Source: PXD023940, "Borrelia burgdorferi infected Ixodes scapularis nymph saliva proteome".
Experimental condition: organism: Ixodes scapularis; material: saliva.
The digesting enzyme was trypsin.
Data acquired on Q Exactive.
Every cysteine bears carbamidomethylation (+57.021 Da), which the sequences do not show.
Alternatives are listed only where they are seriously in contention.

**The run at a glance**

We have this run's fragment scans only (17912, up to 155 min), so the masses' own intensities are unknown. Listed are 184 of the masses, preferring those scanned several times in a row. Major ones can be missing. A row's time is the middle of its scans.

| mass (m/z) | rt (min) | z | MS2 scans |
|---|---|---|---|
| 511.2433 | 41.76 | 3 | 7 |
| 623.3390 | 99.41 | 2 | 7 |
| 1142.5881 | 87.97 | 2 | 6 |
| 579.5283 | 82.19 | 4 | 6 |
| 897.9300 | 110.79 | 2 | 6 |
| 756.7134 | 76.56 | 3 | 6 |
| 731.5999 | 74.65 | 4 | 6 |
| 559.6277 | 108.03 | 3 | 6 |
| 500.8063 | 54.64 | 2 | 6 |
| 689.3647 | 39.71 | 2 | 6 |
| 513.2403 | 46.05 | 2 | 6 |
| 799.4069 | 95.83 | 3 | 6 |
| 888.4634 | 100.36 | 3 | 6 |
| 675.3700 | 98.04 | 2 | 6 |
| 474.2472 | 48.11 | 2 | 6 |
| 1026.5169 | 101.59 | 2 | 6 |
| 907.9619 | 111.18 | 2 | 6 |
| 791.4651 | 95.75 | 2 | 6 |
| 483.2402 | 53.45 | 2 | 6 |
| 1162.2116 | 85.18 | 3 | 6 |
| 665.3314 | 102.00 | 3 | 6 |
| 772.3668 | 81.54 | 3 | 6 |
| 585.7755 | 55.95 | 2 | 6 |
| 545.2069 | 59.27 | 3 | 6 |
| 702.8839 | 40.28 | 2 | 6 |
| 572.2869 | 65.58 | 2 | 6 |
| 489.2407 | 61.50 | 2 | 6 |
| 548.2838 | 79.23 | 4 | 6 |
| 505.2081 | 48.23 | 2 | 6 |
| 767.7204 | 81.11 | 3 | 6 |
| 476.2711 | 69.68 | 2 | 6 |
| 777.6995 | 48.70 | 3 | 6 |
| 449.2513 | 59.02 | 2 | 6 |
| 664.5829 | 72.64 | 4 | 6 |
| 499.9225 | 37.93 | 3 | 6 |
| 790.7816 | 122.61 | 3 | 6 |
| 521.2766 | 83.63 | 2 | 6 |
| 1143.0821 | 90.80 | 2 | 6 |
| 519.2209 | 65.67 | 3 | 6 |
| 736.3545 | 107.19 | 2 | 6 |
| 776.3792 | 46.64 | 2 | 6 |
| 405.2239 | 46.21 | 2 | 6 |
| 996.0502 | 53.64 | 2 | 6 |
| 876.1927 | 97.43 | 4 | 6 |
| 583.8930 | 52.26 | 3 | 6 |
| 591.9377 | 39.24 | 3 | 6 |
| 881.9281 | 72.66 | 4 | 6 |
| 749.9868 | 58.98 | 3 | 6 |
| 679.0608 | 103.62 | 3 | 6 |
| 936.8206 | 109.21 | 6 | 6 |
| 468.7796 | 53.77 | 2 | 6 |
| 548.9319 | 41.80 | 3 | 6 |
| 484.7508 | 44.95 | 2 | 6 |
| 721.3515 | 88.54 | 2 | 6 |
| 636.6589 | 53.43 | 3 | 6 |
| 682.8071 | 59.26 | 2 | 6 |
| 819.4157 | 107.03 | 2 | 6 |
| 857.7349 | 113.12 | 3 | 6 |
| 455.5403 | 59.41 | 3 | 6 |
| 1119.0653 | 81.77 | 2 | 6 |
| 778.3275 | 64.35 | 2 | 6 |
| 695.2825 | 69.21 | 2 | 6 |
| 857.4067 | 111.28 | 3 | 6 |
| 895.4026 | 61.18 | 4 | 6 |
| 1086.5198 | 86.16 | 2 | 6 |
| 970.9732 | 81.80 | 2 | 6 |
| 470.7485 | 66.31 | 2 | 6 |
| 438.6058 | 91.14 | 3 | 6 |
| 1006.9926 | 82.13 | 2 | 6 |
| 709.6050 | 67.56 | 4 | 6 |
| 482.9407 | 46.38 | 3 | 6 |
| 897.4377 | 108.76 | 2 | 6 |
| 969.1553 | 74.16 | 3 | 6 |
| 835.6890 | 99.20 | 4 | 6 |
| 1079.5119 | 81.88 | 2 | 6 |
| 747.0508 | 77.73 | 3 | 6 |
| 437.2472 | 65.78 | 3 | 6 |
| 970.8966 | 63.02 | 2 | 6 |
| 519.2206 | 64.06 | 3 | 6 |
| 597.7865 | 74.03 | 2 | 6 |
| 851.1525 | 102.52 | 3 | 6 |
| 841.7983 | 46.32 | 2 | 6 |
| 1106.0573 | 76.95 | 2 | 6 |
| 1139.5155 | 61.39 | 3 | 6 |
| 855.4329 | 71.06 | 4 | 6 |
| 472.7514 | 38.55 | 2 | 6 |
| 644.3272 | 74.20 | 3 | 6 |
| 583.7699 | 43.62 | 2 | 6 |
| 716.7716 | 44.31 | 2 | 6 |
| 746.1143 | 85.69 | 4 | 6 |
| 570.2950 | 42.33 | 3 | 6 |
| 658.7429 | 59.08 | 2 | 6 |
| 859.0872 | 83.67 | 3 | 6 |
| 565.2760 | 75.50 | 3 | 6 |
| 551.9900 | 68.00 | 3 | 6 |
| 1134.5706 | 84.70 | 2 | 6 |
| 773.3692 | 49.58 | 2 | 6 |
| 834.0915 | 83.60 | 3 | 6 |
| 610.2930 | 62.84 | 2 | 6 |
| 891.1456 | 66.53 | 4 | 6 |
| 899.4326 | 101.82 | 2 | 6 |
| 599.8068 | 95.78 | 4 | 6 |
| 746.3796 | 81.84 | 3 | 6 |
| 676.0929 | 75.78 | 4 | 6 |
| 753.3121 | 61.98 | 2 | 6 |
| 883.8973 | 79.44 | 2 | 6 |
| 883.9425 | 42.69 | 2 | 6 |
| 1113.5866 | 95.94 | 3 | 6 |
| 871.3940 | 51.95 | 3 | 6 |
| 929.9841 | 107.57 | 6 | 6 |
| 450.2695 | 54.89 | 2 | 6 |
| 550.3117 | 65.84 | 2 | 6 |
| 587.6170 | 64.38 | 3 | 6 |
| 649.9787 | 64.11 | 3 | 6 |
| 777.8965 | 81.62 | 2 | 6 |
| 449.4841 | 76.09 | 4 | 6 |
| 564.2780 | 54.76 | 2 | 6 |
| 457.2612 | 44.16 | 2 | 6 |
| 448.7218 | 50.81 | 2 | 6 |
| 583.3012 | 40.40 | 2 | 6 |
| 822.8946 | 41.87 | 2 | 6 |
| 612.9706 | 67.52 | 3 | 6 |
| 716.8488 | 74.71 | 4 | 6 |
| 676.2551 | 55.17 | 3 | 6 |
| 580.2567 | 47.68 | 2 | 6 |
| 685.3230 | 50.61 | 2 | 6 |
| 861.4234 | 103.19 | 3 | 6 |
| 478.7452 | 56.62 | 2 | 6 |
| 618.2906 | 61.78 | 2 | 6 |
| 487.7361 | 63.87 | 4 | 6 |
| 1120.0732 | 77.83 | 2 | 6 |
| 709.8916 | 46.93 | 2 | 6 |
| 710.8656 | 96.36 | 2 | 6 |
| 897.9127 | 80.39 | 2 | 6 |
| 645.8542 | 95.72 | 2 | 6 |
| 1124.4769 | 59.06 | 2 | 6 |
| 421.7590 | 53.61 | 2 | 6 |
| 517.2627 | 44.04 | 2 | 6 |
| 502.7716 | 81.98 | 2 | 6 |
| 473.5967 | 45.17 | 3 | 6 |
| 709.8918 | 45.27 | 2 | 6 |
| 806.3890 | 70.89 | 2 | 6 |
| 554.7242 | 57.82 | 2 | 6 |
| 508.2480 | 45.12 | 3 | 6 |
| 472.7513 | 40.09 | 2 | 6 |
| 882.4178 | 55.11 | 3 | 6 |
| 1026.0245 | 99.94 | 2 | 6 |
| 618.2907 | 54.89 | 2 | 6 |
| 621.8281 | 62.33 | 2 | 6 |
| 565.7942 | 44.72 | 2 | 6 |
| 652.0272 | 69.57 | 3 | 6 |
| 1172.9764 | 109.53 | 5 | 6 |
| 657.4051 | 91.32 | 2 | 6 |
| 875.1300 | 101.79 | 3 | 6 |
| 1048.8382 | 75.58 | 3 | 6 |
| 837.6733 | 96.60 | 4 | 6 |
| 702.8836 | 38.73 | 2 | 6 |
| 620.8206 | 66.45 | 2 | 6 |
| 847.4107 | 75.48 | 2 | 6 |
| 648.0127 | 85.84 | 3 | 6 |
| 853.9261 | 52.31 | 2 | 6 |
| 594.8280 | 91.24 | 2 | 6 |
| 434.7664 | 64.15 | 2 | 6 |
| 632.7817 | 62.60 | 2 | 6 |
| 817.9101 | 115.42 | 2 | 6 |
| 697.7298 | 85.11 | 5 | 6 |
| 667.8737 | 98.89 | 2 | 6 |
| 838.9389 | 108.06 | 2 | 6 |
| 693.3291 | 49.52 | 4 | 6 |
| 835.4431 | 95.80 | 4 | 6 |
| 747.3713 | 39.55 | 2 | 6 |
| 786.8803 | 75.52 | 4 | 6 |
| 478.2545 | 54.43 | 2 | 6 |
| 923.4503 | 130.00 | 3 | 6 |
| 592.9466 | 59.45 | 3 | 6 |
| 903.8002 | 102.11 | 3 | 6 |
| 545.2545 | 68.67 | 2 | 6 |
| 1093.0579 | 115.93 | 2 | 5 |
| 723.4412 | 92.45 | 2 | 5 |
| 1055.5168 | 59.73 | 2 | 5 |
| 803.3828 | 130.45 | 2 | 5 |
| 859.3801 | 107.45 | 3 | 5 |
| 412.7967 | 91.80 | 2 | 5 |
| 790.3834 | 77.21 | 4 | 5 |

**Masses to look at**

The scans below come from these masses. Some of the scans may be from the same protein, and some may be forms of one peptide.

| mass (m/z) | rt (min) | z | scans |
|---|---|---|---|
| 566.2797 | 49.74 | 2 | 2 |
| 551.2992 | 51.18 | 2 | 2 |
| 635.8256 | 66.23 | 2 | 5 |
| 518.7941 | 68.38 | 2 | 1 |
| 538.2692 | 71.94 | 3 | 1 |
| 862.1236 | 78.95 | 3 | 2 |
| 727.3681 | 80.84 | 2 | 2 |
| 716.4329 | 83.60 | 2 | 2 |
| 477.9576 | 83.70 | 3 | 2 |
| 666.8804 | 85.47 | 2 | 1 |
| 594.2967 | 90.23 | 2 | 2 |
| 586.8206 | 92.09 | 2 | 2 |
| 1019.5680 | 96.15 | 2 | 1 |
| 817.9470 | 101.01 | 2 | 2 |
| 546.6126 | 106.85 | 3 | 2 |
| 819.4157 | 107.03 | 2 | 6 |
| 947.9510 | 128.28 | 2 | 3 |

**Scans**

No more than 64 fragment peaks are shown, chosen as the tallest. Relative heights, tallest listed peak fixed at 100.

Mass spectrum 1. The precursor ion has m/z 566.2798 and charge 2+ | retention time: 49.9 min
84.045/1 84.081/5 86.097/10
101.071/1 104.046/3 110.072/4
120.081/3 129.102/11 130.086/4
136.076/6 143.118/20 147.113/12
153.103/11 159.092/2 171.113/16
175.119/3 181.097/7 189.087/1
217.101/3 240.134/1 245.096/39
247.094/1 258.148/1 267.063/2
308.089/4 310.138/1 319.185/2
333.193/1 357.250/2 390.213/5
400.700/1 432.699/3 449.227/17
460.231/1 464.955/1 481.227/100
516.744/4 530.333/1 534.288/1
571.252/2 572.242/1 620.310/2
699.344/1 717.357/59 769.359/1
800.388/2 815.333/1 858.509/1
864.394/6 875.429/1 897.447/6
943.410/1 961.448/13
Annotated peaks: 147.113 y1 | 333.193 y2 | 390.213 y3 | 620.310 y5 | 717.357 y6 | 864.394 y7 | 432.699 y7 2+ | 961.448 y8 | 481.227 y8 2+ | 516.744 y9 2+ | 171.113 b2 | 129.102 y1-H2O | 130.086 y1-NH3 | 699.344 y6-H2O | 400.700 y7-CH4SO 2+ | 897.447 y8-CH4SO | 449.227 y8-CH4SO 2+ | 153.103 b2-H2O | 143.118 a2 | 217.101 internal PM(ox)-CO | 245.096 internal PM(ox) | 571.252 internal PTEGW | 572.242 internal PM(ox)PTE | 84.045 immonium E-H2O | 84.081 immonium K-NH3 | 159.092 immonium W
Plausible peptides: {"VAPM(ox)PTEGWK": "99%"}

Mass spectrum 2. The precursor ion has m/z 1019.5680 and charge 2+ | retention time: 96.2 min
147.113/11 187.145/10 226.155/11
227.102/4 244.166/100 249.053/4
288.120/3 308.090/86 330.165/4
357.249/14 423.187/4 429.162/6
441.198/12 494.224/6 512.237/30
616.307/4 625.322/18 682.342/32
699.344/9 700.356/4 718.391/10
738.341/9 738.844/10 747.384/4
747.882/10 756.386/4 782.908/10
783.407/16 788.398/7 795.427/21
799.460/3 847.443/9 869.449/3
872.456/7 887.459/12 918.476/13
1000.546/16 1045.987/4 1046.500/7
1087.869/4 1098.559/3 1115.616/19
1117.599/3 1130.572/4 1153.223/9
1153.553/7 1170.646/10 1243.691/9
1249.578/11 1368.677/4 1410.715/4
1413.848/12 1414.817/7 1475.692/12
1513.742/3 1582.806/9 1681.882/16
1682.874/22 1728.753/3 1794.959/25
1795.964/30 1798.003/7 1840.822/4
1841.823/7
Annotated peaks: 147.113 y1 | 244.166 y2 | 357.249 y3 | 1115.616 y10 | 1243.691 y11 | 799.460 y15 2+ | 441.198 b4 | 512.237 b5 | 625.322 b6 | 682.342 b7 | 795.427 b8 | 1410.715 b13 | 756.386 b14 2+ | 1582.806 b15 | 1681.882 b16 | 1794.959 b17 | 226.155 y2-H2O | 1000.546 y9-H2O | 1795.964 y17-H2O | 423.187 b4-H2O | 494.224 b5-H2O | 1117.599 b11-NH3 | 747.384 b14-H2O 2+ | 747.882 b14-NH3 2+ | 782.908 b15-H2O 2+ | 783.407 b15-NH3 2+ | 288.120 internal SEA | 330.165 internal LSE | 1682.874 b16 iso1
Plausible peptides: {"(pyro)-QLSEALGIKPNFETAVIPK": "99%"}

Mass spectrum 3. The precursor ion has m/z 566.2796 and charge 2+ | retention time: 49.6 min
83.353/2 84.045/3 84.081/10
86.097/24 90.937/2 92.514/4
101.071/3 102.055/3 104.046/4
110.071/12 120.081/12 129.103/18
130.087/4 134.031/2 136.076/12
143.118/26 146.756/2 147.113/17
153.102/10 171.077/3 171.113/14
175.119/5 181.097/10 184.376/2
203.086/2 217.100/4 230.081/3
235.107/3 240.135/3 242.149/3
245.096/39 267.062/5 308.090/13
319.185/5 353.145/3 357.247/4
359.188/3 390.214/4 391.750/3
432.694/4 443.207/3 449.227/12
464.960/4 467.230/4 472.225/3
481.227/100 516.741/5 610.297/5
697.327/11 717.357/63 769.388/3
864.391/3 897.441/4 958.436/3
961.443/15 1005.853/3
The same precursor as scan 1 and at about the same time. The peaks in common include scan 1's y1, y3, y6, y7, y7 2+, y8, y8 2+ and y9 2+.
Annotated peaks: 147.113 y1 | 390.214 y3 | 717.357 y6 | 864.391 y7 | 432.694 y7 2+ | 961.443 y8 | 481.227 y8 2+ | 516.741 y9 2+ | 171.113 b2 | 129.103 y1-H2O | 130.087 y1-NH3 | 897.441 y8-CH4SO | 449.227 y8-CH4SO 2+ | 472.225 y8-H2O 2+ | 153.102 b2-H2O | 143.118 a2 | 217.100 internal PM(ox)-CO | 245.096 internal PM(ox) | 84.045 immonium E-H2O | 84.081 immonium K-NH3 | 102.055 immonium E
Plausible peptides: {"VAPM(ox)PTEGWK": "99%"}

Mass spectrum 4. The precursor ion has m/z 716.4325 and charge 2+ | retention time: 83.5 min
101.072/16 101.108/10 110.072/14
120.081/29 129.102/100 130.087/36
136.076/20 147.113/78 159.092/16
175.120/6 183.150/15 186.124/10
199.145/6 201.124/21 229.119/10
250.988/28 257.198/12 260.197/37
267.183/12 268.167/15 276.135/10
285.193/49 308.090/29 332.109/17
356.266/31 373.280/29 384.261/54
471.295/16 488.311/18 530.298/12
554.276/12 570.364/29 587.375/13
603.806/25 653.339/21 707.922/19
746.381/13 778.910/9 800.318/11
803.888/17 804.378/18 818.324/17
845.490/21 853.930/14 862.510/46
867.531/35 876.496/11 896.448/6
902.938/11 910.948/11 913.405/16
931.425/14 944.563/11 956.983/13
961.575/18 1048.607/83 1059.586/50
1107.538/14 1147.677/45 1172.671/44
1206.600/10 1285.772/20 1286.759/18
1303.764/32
Annotated peaks: 147.113 y1 | 587.375 y5 | 862.510 y7 | 961.575 y8 | 1048.607 y9 | 1147.677 y10 | 1303.764 y12 | 186.124 b2 | 285.193 b3 | 384.261 b4 | 471.295 b5 | 570.364 b6 | 845.490 b8 | 129.102 y1-H2O | 130.087 y1-NH3 | 267.183 b3-H2O | 268.167 b3-NH3 | 101.108 a1 | 257.198 a3 | 356.266 a4 | 707.922 precursor-NH3 2+ | 199.145 internal VV | 201.124 internal LD-CO | 229.119 internal LD | 276.135 internal FQ | 101.072 immonium Q | 120.081 immonium F
Plausible peptides: {"KGVVSVFQLDLVK": "50%", "KGVVSVFQLDVLK": "25%"}
Two adjacent residues could be the other way round.

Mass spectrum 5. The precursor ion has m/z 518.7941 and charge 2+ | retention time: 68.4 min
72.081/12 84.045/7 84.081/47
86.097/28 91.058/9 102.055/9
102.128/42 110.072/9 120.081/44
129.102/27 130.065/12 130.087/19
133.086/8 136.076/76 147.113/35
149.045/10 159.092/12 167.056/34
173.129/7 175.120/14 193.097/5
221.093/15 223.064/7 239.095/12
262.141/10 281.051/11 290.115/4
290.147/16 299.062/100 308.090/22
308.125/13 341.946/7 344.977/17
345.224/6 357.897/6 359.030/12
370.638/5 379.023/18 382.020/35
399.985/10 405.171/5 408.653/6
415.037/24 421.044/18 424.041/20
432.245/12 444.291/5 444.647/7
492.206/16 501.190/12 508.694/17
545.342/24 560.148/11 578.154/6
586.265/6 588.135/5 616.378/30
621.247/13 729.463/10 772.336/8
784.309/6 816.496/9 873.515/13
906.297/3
Annotated peaks: 175.120 y1 | 345.224 y3 | 444.291 y4 | 545.342 y5 | 616.378 y6 | 729.463 y7 | 816.496 y8 | 873.515 y9 | 221.093 b2 | 308.125 b3 | 290.115 b3-H2O | 193.097 a2 | 72.081 immonium V | 86.097 immonium L/I | 136.076 immonium Y
Plausible peptides: {"YGSLATVIGR": "99%"}

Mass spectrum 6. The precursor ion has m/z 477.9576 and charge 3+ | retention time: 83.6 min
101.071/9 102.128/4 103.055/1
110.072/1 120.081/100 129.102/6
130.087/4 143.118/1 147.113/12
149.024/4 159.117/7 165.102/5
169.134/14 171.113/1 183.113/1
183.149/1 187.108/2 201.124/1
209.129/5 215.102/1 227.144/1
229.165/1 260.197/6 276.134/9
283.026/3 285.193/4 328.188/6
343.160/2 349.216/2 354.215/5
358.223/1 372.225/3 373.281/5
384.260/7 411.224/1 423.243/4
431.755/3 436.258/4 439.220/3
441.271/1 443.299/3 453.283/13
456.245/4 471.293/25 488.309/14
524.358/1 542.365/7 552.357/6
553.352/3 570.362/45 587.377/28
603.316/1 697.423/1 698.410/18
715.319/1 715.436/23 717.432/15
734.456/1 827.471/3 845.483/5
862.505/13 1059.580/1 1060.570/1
Annotated peaks: 147.113 y1 | 587.377 y5 | 715.436 y6 | 358.223 y6 2+ | 862.505 y7 | 431.755 y7 2+ | 285.193 b3 | 384.260 b4 | 471.293 b5 | 570.362 b6 | 717.432 b7 | 845.483 b8 | 129.102 y1-H2O | 130.087 y1-NH3 | 697.423 y6-H2O | 698.410 y6-NH3 | 349.216 y6-H2O 2+ | 453.283 b5-H2O | 227.144 b5-H2O 2+ | 552.357 b6-H2O | 827.471 b8-H2O | 443.299 a5 | 542.365 a6 | 187.108 internal VS | 276.134 internal FQ | 328.188 internal DLV | 441.271 internal LDLV | 101.071 immonium Q | 120.081 immonium F
Plausible peptides: {"KGVVSVFQLDLVK": "75%"}

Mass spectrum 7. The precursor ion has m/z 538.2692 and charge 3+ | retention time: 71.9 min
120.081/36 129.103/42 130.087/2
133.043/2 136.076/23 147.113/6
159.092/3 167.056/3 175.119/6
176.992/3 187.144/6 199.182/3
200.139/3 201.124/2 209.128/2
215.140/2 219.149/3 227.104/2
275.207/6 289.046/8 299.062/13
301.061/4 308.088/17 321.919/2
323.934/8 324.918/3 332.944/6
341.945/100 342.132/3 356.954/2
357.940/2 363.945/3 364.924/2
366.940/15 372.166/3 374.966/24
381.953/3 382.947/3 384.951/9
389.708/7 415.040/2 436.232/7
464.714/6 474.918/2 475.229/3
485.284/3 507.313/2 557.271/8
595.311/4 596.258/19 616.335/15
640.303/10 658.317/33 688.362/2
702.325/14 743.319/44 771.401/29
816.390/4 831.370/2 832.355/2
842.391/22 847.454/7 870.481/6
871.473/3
Annotated peaks: 175.119 y1 | 436.232 y3 | 596.258 y4 | 743.319 y5 | 372.166 y5 2+ | 842.391 y6 | 557.271 b5 | 658.317 b6 | 771.401 b7 | 870.481 b8 | 640.303 b6-H2O | 120.081 immonium F | 133.043 immonium C(cam)
Plausible peptides: {"IRDGDTIVFCNFR": "99%"}

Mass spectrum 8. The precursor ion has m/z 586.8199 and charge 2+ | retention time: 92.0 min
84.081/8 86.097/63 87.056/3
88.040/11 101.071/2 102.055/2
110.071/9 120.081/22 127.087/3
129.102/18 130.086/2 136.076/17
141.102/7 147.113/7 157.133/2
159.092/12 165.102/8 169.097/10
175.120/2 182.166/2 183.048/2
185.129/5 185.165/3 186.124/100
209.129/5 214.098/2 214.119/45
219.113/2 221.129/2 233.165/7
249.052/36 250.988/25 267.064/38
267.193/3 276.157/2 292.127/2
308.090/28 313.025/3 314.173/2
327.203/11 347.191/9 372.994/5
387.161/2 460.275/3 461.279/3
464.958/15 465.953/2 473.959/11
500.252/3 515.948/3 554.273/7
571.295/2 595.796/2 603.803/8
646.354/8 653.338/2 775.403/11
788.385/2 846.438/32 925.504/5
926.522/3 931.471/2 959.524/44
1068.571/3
Annotated peaks: 147.113 y1 | 276.157 y2 | 347.191 y3 | 460.275 y4 | 646.354 y5 | 775.403 y6 | 846.438 y7 | 959.524 y8 | 214.119 b2 | 327.203 b3 | 129.102 y1-H2O | 130.086 y1-NH3 | 87.056 a1 | 186.124 a2 | 157.133 internal LA-CO | 185.129 internal LA | 314.173 internal LAE | 500.252 internal LAEW | 84.081 immonium K-NH3 | 86.097 immonium L/I | 102.055 immonium E | 159.092 immonium W
Plausible peptides: {"NVLAEWLAEK": "99%"}

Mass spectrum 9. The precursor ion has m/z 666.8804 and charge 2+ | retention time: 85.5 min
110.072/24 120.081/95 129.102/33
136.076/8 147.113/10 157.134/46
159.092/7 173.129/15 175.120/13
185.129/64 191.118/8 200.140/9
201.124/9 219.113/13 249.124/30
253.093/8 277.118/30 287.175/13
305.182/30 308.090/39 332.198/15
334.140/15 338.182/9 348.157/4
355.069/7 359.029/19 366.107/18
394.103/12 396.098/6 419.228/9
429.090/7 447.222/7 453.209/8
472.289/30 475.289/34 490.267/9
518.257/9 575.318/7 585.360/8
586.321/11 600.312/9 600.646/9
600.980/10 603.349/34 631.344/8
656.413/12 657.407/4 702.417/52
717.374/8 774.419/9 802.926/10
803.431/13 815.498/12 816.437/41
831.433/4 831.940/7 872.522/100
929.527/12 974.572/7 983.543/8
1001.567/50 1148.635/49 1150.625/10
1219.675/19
Annotated peaks: 147.113 y1 | 305.182 y3 | 475.289 y5 | 603.349 y6 | 702.417 y7 | 815.498 y8 | 872.522 y9 | 1001.567 y10 | 1148.635 y11 | 1219.675 y12 | 185.129 b2 | 332.198 b3 | 518.257 b5 | 631.344 b6 | 129.102 y1-H2O | 287.175 y3-H2O | 586.321 y6-NH3 | 983.543 y10-H2O | 157.134 a2 | 490.267 a5 | 191.118 internal AF-CO | 219.113 internal AF | 249.124 internal FE-CO | 277.118 internal FE | 334.140 internal FEG | 348.157 internal AFE | 447.222 internal FEGL | 120.081 immonium F
Plausible peptides: {"IAFEGLVQGIGTK": "99%"}

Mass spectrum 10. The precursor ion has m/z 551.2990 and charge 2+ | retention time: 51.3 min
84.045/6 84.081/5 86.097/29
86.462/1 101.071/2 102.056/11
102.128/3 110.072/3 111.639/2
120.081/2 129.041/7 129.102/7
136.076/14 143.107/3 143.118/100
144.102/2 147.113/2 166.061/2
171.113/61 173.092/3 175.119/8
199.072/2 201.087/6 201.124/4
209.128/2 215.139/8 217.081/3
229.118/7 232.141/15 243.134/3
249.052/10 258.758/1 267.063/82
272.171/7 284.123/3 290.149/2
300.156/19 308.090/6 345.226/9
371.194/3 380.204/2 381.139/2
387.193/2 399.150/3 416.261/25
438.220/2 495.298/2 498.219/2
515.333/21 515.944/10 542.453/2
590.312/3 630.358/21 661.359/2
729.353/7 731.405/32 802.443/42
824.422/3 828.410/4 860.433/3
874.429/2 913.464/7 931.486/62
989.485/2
Annotated peaks: 175.119 y1 | 232.141 y2 | 345.226 y3 | 416.261 y4 | 515.333 y5 | 630.358 y6 | 731.405 y7 | 802.443 y8 | 931.486 y9 | 171.113 b2 | 300.156 b3 | 371.194 b4 | 143.118 a2 | 173.092 internal AT | 199.072 internal TD-H2O | 201.087 internal EA | 201.124 internal VE-CO | 217.081 internal TD | 229.118 internal VE | 84.045 immonium E-H2O | 86.097 immonium L/I | 102.056 immonium E
Plausible peptides: {"AVEATDVAIGR": "99%"}

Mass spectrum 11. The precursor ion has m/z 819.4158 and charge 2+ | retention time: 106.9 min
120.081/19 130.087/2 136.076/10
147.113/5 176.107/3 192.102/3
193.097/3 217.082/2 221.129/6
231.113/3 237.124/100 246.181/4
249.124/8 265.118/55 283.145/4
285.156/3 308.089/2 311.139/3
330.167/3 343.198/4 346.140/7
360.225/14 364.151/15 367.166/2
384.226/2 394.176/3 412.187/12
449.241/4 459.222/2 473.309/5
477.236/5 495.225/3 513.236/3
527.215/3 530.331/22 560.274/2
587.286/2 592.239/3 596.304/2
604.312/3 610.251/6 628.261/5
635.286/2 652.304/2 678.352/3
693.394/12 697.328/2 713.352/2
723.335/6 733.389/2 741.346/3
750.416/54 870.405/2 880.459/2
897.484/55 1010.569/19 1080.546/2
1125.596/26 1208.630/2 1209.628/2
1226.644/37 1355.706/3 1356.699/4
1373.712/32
Annotated peaks: 147.113 y1 | 246.181 y2 | 360.225 y3 | 473.309 y4 | 530.331 y5 | 693.394 y6 | 750.416 y7 | 897.484 y8 | 449.241 y8 2+ | 1010.569 y9 | 1125.596 y10 | 1226.644 y11 | 1373.712 y12 | 265.118 b2 | 412.187 b3 | 513.236 b4 | 628.261 b5 | 741.346 b6 | 130.087 y1-NH3 | 343.198 y3-NH3 | 733.389 y7-NH3 | 880.459 y8-NH3 | 1208.630 y11-H2O | 1355.706 y12-H2O | 678.352 y12-H2O 2+ | 394.176 b3-H2O | 495.225 b4-H2O | 610.251 b5-H2O | 723.335 b6-H2O | 870.405 b7-H2O | 237.124 a2 | 713.352 a6 | 217.082 internal TD | 221.129 internal FT-CO | 231.113 internal FT-H2O | 249.124 internal FT | 283.145 internal YF-CO | 285.156 internal GLN | 311.139 internal YF | 330.167 internal TDL | 346.140 internal FTD-H2O | 364.151 internal FTD | 384.226 internal GLNV | 477.236 internal FTDL | 527.215 internal YFTD | 120.081 immonium F | 136.076 immonium Y | 1209.628 y11-H2O iso1 | 1356.699 y12-H2O iso1
Plausible peptides: {"TYFTDLFGYGLNVK": "75%"}

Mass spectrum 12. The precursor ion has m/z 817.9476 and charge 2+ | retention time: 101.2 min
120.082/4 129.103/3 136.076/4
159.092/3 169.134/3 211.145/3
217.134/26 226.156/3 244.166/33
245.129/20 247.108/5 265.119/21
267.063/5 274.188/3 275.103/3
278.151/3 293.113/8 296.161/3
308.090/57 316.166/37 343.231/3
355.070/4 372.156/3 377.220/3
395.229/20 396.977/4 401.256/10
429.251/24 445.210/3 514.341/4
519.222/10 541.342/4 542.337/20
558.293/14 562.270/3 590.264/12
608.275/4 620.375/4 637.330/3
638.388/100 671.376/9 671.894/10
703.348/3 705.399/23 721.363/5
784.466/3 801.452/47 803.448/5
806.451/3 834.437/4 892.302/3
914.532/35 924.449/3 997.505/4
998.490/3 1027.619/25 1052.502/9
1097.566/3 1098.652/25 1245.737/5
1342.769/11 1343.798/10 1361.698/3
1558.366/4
Annotated peaks: 244.166 y2 | 343.231 y3 | 541.342 y5 | 638.388 y6 | 801.452 y7 | 914.532 y8 | 1027.619 y9 | 1098.652 y10 | 1245.737 y11 | 1342.769 y12 | 671.894 y12 2+ | 293.113 b2 | 608.275 b5 | 721.363 b6 | 834.437 b7 | 997.505 b8 | 129.103 y1-H2O | 226.156 y2-H2O | 620.375 y6-H2O | 275.103 b2-H2O | 372.156 b3-H2O | 519.222 b4-H2O | 590.264 b5-H2O | 703.348 b6-H2O | 265.119 a2 | 806.451 a7 | 217.134 internal PF-CO | 245.129 internal PF | 278.151 internal PPT-H2O | 296.161 internal PPT | 316.166 internal PFA | 395.229 internal PPTV | 429.251 internal PFAL | 542.337 internal PFALL | 705.399 internal PFALLY | 120.082 immonium F | 136.076 immonium Y
Plausible peptides: {"EYPFALLYPPTVPK": "99%"}

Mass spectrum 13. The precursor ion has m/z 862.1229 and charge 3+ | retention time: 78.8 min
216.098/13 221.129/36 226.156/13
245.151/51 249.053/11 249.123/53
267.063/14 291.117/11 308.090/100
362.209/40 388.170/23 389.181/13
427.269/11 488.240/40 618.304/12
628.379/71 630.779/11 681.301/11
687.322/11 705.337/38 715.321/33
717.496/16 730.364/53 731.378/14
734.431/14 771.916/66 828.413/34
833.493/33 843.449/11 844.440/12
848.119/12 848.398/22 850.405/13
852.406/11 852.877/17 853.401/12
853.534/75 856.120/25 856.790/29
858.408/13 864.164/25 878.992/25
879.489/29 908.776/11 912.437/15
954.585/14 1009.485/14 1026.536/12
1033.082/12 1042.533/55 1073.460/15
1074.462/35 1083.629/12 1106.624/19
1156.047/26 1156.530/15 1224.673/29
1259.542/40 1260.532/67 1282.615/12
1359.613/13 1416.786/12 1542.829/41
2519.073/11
Annotated peaks: 628.379 y6 | 853.534 y8 | 427.269 y8 2+ | 954.585 y9 | 1083.629 y10 | 1542.829 y14 | 771.916 y14 2+ | 878.992 y16 2+ | 216.098 b3 | 715.321 b8 | 828.413 b9 | 1042.533 b11 | 687.322 a8 | 856.120 precursor-H2O 3+ | 879.489 y16 2+ iso1
Plausible peptides: {"SAGASFGHITIPTNFETPKPVTVGR": "90%"}

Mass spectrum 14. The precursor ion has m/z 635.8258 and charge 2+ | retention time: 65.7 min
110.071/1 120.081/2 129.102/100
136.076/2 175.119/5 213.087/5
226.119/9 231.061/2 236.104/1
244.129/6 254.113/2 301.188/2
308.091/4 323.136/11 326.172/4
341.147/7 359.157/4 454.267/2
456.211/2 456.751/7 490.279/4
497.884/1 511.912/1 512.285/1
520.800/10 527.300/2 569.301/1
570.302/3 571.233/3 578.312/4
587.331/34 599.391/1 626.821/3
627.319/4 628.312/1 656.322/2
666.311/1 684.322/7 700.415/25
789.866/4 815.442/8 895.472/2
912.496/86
Annotated peaks: nothing assigned
Plausible peptides: unassigned

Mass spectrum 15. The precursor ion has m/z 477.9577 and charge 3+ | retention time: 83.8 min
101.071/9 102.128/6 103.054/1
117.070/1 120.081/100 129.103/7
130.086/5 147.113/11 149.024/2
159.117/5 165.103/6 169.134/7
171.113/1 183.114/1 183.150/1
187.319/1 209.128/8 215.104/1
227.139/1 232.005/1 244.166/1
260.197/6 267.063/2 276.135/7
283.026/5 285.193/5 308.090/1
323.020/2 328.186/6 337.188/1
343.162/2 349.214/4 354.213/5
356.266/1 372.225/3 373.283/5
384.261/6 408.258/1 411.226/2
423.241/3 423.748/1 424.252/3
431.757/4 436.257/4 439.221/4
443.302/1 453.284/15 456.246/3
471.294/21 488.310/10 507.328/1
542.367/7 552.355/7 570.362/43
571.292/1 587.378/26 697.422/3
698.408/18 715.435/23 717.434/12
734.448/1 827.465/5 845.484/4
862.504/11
Annotated peaks: 147.113 y1 | 587.378 y5 | 715.435 y6 | 862.504 y7 | 431.757 y7 2+ | 285.193 b3 | 384.261 b4 | 471.294 b5 | 570.362 b6 | 717.434 b7 | 845.484 b8 | 129.103 y1-H2O | 130.086 y1-NH3 | 697.422 y6-H2O | 698.408 y6-NH3 | 349.214 y6-H2O 2+ | 453.284 b5-H2O | 552.355 b6-H2O | 356.266 a4 | 542.367 a6 | 276.135 internal FQ | 328.186 internal DLV | 101.071 immonium Q | 120.081 immonium F
Plausible peptides: {"KGVVSVFQLDLVK": "75%"}

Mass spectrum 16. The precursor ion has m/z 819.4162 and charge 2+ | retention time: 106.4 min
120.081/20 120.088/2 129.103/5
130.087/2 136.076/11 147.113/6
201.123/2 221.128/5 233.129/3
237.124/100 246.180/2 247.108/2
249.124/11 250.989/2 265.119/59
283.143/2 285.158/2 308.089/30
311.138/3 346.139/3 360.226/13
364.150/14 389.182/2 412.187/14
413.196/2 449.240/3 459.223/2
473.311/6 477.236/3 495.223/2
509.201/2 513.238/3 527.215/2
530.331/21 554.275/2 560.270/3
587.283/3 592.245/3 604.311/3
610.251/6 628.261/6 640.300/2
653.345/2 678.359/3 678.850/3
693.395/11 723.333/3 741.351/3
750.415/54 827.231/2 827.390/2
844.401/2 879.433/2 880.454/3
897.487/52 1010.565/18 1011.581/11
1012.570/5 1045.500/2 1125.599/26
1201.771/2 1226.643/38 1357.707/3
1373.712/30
Annotated peaks: 147.113 y1 | 246.180 y2 | 360.226 y3 | 473.311 y4 | 530.331 y5 | 693.395 y6 | 750.415 y7 | 897.487 y8 | 449.240 y8 2+ | 1010.565 y9 | 1125.599 y10 | 1226.643 y11 | 1373.712 y12 | 265.119 b2 | 412.187 b3 | 513.238 b4 | 628.261 b5 | 741.351 b6 | 129.103 y1-H2O | 130.087 y1-NH3 | 880.454 y8-NH3 | 678.359 y12-H2O 2+ | 678.850 y12-NH3 2+ | 247.108 b2-H2O | 495.223 b4-H2O | 610.251 b5-H2O | 723.333 b6-H2O | 237.124 a2 | 221.128 internal FT-CO | 249.124 internal FT | 283.143 internal YF-CO | 285.158 internal GLN | 311.138 internal YF | 346.139 internal FTD-H2O | 364.150 internal FTD | 477.236 internal FTDL | 527.215 internal YFTD | 120.081 immonium F | 136.076 immonium Y
Plausible peptides: {"TYFTDLFGYGLNVK": "75%"}

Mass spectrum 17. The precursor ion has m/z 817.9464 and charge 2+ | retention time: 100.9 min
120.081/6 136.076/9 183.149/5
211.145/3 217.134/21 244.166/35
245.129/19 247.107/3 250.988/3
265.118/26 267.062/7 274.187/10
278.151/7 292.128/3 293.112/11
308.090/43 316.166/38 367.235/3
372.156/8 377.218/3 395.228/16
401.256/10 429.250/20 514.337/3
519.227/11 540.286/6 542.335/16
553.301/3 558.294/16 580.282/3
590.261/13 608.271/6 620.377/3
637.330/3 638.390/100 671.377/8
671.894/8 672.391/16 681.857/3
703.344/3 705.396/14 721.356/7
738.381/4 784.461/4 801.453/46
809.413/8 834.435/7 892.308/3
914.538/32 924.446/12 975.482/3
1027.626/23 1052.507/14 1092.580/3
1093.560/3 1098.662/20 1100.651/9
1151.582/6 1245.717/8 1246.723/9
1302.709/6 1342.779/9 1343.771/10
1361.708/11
Same precursor as scan 12 and at about the same time. Recurring here: scan 12's y6, y7, y8, y9, y10, y11, y12 and y12 2+.
Annotated peaks: 244.166 y2 | 638.390 y6 | 801.453 y7 | 914.538 y8 | 1027.626 y9 | 1098.662 y10 | 1245.717 y11 | 1342.779 y12 | 671.894 y12 2+ | 293.112 b2 | 608.271 b5 | 721.356 b6 | 834.435 b7 | 620.377 y6-H2O | 372.156 b3-H2O | 519.227 b4-H2O | 590.261 b5-H2O | 703.344 b6-H2O | 265.118 a2 | 217.134 internal PF-CO | 245.129 internal PF | 316.166 internal PFA | 395.228 internal PPTV | 429.250 internal PFAL | 542.335 internal PFALL | 705.396 internal PFALLY | 120.081 immonium F | 136.076 immonium Y | 1246.723 y11 iso1 | 1343.771 y12 iso1
Plausible peptides: {"EYPFALLYPPTVPK": "99%"}
Probable co-eluting peptide: AGLSSVDVTYVPLVQDATFTDVR, 3+, precursor 818.42. Ions: 274.187 y2 | 637.330 y5 | 738.381 y6 | 809.413 y7 | 924.446 y8 | 1052.507 y9 | 1361.708 y12

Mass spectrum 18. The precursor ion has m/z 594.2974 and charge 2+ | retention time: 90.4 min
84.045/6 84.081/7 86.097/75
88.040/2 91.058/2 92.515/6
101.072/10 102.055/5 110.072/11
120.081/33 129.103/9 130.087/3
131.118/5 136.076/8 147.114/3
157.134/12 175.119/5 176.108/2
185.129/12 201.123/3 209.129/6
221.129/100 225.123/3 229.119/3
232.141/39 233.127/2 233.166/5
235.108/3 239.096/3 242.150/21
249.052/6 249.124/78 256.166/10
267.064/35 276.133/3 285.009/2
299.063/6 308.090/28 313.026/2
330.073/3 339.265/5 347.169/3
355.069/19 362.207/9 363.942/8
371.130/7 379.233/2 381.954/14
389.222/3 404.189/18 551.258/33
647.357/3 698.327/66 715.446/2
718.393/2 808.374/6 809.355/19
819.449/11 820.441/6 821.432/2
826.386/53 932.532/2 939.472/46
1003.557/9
Annotated peaks: 175.119 y1 | 232.141 y2 | 347.169 y3 | 404.189 y4 | 551.258 y5 | 276.133 y5 2+ | 698.327 y6 | 826.386 y7 | 939.472 y8 | 249.124 b2 | 362.207 b3 | 808.374 y7-H2O | 809.355 y7-NH3 | 221.129 a2 | 242.150 internal IQ | 389.222 internal FIQ | 84.045 immonium Q-NH3 | 86.097 immonium L/I | 88.040 immonium D | 101.072 immonium Q | 120.081 immonium F
Plausible peptides: {"TFIQFFGDGR": "99%"}

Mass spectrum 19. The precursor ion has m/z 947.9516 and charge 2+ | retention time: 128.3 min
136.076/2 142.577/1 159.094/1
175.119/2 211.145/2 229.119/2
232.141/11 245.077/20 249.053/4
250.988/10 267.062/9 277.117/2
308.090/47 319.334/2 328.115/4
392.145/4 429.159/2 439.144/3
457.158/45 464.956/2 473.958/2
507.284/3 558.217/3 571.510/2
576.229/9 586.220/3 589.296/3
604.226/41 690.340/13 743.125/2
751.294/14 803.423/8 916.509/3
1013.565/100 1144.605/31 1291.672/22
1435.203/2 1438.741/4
Annotated peaks: 175.119 y1 | 232.141 y2 | 589.296 y5 | 690.340 y6 | 803.423 y7 | 916.509 y8 | 1013.565 y9 | 507.284 y9 2+ | 1144.605 y10 | 1291.672 y11 | 1438.741 y12 | 328.115 b3 | 457.158 b4 | 604.226 b5 | 751.294 b6 | 439.144 b4-H2O | 586.220 b5-H2O | 429.159 a4 | 576.229 a5 | 211.145 internal PI | 229.119 internal LD | 245.077 internal DE | 277.117 internal EF | 392.145 internal DEF
Plausible peptides: {"(pyro)-QTDEFFMPIITELDGR": "99%"}

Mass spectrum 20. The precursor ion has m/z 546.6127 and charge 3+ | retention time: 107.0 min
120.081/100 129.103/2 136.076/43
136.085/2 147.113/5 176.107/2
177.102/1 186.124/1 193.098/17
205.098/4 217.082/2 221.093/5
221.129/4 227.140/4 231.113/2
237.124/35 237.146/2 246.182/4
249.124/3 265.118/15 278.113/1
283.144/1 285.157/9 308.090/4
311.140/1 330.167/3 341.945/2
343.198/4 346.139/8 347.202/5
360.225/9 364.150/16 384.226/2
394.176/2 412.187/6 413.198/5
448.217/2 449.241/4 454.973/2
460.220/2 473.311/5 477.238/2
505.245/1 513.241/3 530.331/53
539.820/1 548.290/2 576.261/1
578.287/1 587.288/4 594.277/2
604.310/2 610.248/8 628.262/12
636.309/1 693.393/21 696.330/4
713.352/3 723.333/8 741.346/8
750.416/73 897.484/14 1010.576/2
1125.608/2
Annotated peaks: 147.113 y1 | 246.182 y2 | 360.225 y3 | 473.311 y4 | 530.331 y5 | 693.393 y6 | 347.202 y6 2+ | 750.416 y7 | 897.484 y8 | 449.241 y8 2+ | 1010.576 y9 | 1125.608 y10 | 265.118 b2 | 412.187 b3 | 513.241 b4 | 628.262 b5 | 741.346 b6 | 129.103 y1-H2O | 343.198 y3-NH3 | 394.176 b3-H2O | 610.248 b5-H2O | 723.333 b6-H2O | 237.124 a2 | 713.352 a6 | 177.102 internal FG-CO | 193.098 internal GY-CO | 205.098 internal FG | 217.082 internal TD | 221.093 internal GY | 221.129 internal FT-CO | 231.113 internal FT-H2O | 249.124 internal FT | 278.113 internal GYG | 283.144 internal YF-CO | 285.157 internal GLN | 311.140 internal YF | 330.167 internal TDL | 346.139 internal FTD-H2O | 364.150 internal FTD | 384.226 internal GLNV | 448.217 internal YGLN | 477.238 internal FTDL | 120.081 immonium F | 136.076 immonium Y
Plausible peptides: {"TYFTDLFGYGLNVK": "75%"}

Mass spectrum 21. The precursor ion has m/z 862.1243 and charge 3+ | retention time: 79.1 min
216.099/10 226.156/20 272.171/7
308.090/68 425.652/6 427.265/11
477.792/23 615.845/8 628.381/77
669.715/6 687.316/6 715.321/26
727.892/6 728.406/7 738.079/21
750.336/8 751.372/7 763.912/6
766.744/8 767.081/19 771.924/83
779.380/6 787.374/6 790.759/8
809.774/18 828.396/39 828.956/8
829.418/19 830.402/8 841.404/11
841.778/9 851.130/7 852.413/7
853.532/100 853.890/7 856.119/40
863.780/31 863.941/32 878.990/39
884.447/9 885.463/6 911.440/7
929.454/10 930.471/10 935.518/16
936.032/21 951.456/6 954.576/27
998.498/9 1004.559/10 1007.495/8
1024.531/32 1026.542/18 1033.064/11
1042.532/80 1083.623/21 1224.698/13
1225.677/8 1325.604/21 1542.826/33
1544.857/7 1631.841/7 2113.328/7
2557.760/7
The same precursor as scan 13 and at about the same time. Recurring here: that scan's y6, y8, y8 2+, y9, y10, y14, y14 2+ and y16 2+.
Annotated peaks: 628.381 y6 | 853.532 y8 | 427.265 y8 2+ | 954.576 y9 | 477.792 y9 2+ | 1083.623 y10 | 615.845 y11 2+ | 1542.826 y14 | 771.924 y14 2+ | 878.990 y16 2+ | 935.518 y17 2+ | 216.099 b3 | 715.321 b8 | 828.396 b9 | 929.454 b10 | 1042.532 b11 | 751.372 b15 2+ | 911.440 b10-H2O | 1024.531 b11-H2O | 856.119 precursor-H2O 3+ | 226.156 internal PK
Plausible peptides: {"SAGASFGHITIPTNFETPKPVTVGR": "90%"}

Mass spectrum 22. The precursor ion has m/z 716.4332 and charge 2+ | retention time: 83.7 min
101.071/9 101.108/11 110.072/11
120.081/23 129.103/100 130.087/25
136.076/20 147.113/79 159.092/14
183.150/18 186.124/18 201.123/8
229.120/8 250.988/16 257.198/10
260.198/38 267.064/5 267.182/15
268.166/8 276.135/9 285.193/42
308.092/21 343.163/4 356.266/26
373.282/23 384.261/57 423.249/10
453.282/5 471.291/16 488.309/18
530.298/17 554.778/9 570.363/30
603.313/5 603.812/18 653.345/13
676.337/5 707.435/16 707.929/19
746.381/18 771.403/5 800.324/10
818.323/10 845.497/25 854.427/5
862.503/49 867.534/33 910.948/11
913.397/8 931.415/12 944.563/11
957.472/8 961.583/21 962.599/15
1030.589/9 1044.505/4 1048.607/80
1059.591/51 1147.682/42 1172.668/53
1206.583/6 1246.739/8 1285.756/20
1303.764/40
Annotated peaks: 147.113 y1 | 862.503 y7 | 961.583 y8 | 1048.607 y9 | 1147.682 y10 | 1246.739 y11 | 1303.764 y12 | 186.124 b2 | 285.193 b3 | 384.261 b4 | 471.291 b5 | 570.363 b6 | 845.497 b8 | 423.249 b8 2+ | 1285.756 b12 | 129.103 y1-H2O | 130.087 y1-NH3 | 1030.589 y9-H2O | 267.182 b3-H2O | 268.166 b3-NH3 | 453.282 b5-H2O | 101.108 a1 | 257.198 a3 | 356.266 a4 | 707.435 precursor-H2O 2+ | 201.123 internal LD-CO | 229.120 internal LD | 276.135 internal FQ | 101.071 immonium Q | 120.081 immonium F
Plausible peptides: {"KGVVSVFQLDLVK": "50%", "KGVVSVFQLDVLK": "25%"}
Two adjacent residues could be the other way round.

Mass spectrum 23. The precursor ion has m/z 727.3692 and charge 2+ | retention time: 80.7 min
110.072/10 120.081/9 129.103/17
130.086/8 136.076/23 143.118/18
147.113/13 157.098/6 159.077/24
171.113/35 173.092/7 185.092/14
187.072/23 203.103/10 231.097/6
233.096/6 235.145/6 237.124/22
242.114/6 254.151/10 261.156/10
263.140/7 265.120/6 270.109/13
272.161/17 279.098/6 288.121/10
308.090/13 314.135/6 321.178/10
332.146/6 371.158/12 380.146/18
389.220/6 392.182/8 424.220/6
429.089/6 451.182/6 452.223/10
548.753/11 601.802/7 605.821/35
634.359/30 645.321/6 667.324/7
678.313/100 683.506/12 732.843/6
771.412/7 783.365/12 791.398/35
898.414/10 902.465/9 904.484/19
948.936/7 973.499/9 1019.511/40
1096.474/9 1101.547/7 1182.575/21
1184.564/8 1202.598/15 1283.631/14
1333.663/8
Annotated peaks: 147.113 y1 | 321.178 y3 | 452.223 y4 | 678.313 y6 | 791.398 y7 | 904.484 y8 | 1019.511 y9 | 1182.575 y10 | 1283.631 y11 | 171.113 b2 | 272.161 b3 | 129.103 y1-H2O | 130.086 y1-NH3 | 254.151 b3-H2O | 645.321 b6-H2O | 143.118 a2 | 173.092 internal AT | 237.124 internal TY-CO | 265.120 internal TY | 279.098 internal YD | 380.146 internal TYD | 392.182 internal YDL | 451.182 internal ATYD | 136.076 immonium Y
Plausible peptides: {"VATYDLLPEMSSK": "99%"}

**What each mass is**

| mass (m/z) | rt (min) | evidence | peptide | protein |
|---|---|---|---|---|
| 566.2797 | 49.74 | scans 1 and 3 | VAPM(ox)PTEGWK | Protein to be involved in spindle matrix formation (A0A4D5RP77) |
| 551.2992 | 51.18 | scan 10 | AVEATDVAIGR | phosphoglycerate mutase (2,3-diphosphoglycerate-independent) (B7Q0R0) |
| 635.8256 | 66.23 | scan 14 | unknown | - |
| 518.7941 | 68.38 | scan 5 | YGSLATVIGR | phosphoglycerate mutase (2,3-diphosphoglycerate-independent) (B7Q0R0) |
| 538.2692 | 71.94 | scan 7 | IRDGDTIVFCNFR | phosphoglycerate mutase (2,3-diphosphoglycerate-independent) (B7Q0R0) |
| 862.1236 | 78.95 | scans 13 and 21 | SAGASFGHITIPTNFETPKPVTVGR | Protein to be involved in spindle matrix formation (A0A4D5RP77) |
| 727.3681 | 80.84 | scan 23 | VATYDLLPEMSSK | phosphoglycerate mutase (2,3-diphosphoglycerate-independent) (B7Q0R0) |
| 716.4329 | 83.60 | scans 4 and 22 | KGVVSVFQLDLVK (only a guess) | - |
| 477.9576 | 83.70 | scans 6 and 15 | KGVVSVFQLDLVK (uncertain) | - |
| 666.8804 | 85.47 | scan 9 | IAFEGLVQGIGTK | phosphoglycerate mutase (2,3-diphosphoglycerate-independent) (B7Q0R0) |
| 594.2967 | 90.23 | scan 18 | TFIQFFGDGR | phosphoglycerate mutase (2,3-diphosphoglycerate-independent) (B7Q0R0) |
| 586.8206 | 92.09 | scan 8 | NVLAEWLAEK | phosphoglycerate mutase (2,3-diphosphoglycerate-independent) (B7Q0R0) |
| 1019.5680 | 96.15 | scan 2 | (pyro)-QLSEALGIKPNFETAVIPK | phosphoglycerate mutase (2,3-diphosphoglycerate-independent) (B7Q0R0) |
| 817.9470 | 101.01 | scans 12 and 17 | EYPFALLYPPTVPK | phosphoglycerate mutase (2,3-diphosphoglycerate-independent) (B7Q0R0) |
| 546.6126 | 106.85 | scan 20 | TYFTDLFGYGLNVK (uncertain) | - |
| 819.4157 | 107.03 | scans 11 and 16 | TYFTDLFGYGLNVK (uncertain) | - |
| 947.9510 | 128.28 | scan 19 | (pyro)-QTDEFFMPIITELDGR | phosphoglycerate mutase (2,3-diphosphoglycerate-independent) (B7Q0R0) |

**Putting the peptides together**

- Scans 1, 3, 13 and 21: 2 peptides of Protein to be involved in spindle matrix formation (A0A4D5RP77). These scans cover residues 207-231 and 346-355 of its 1068 residues.
- Scans 2, 5, 7, 8, 9, 10, 12, 17, 18, 19 and 23: 10 peptides of phosphoglycerate mutase (2,3-diphosphoglycerate-independent) (8034180, B7Q0R0). These scans cover residues 143-152, 175-184, 199-211, 233-261, 267-285, 298-321, 362-374 and 414-424 of its 510 residues.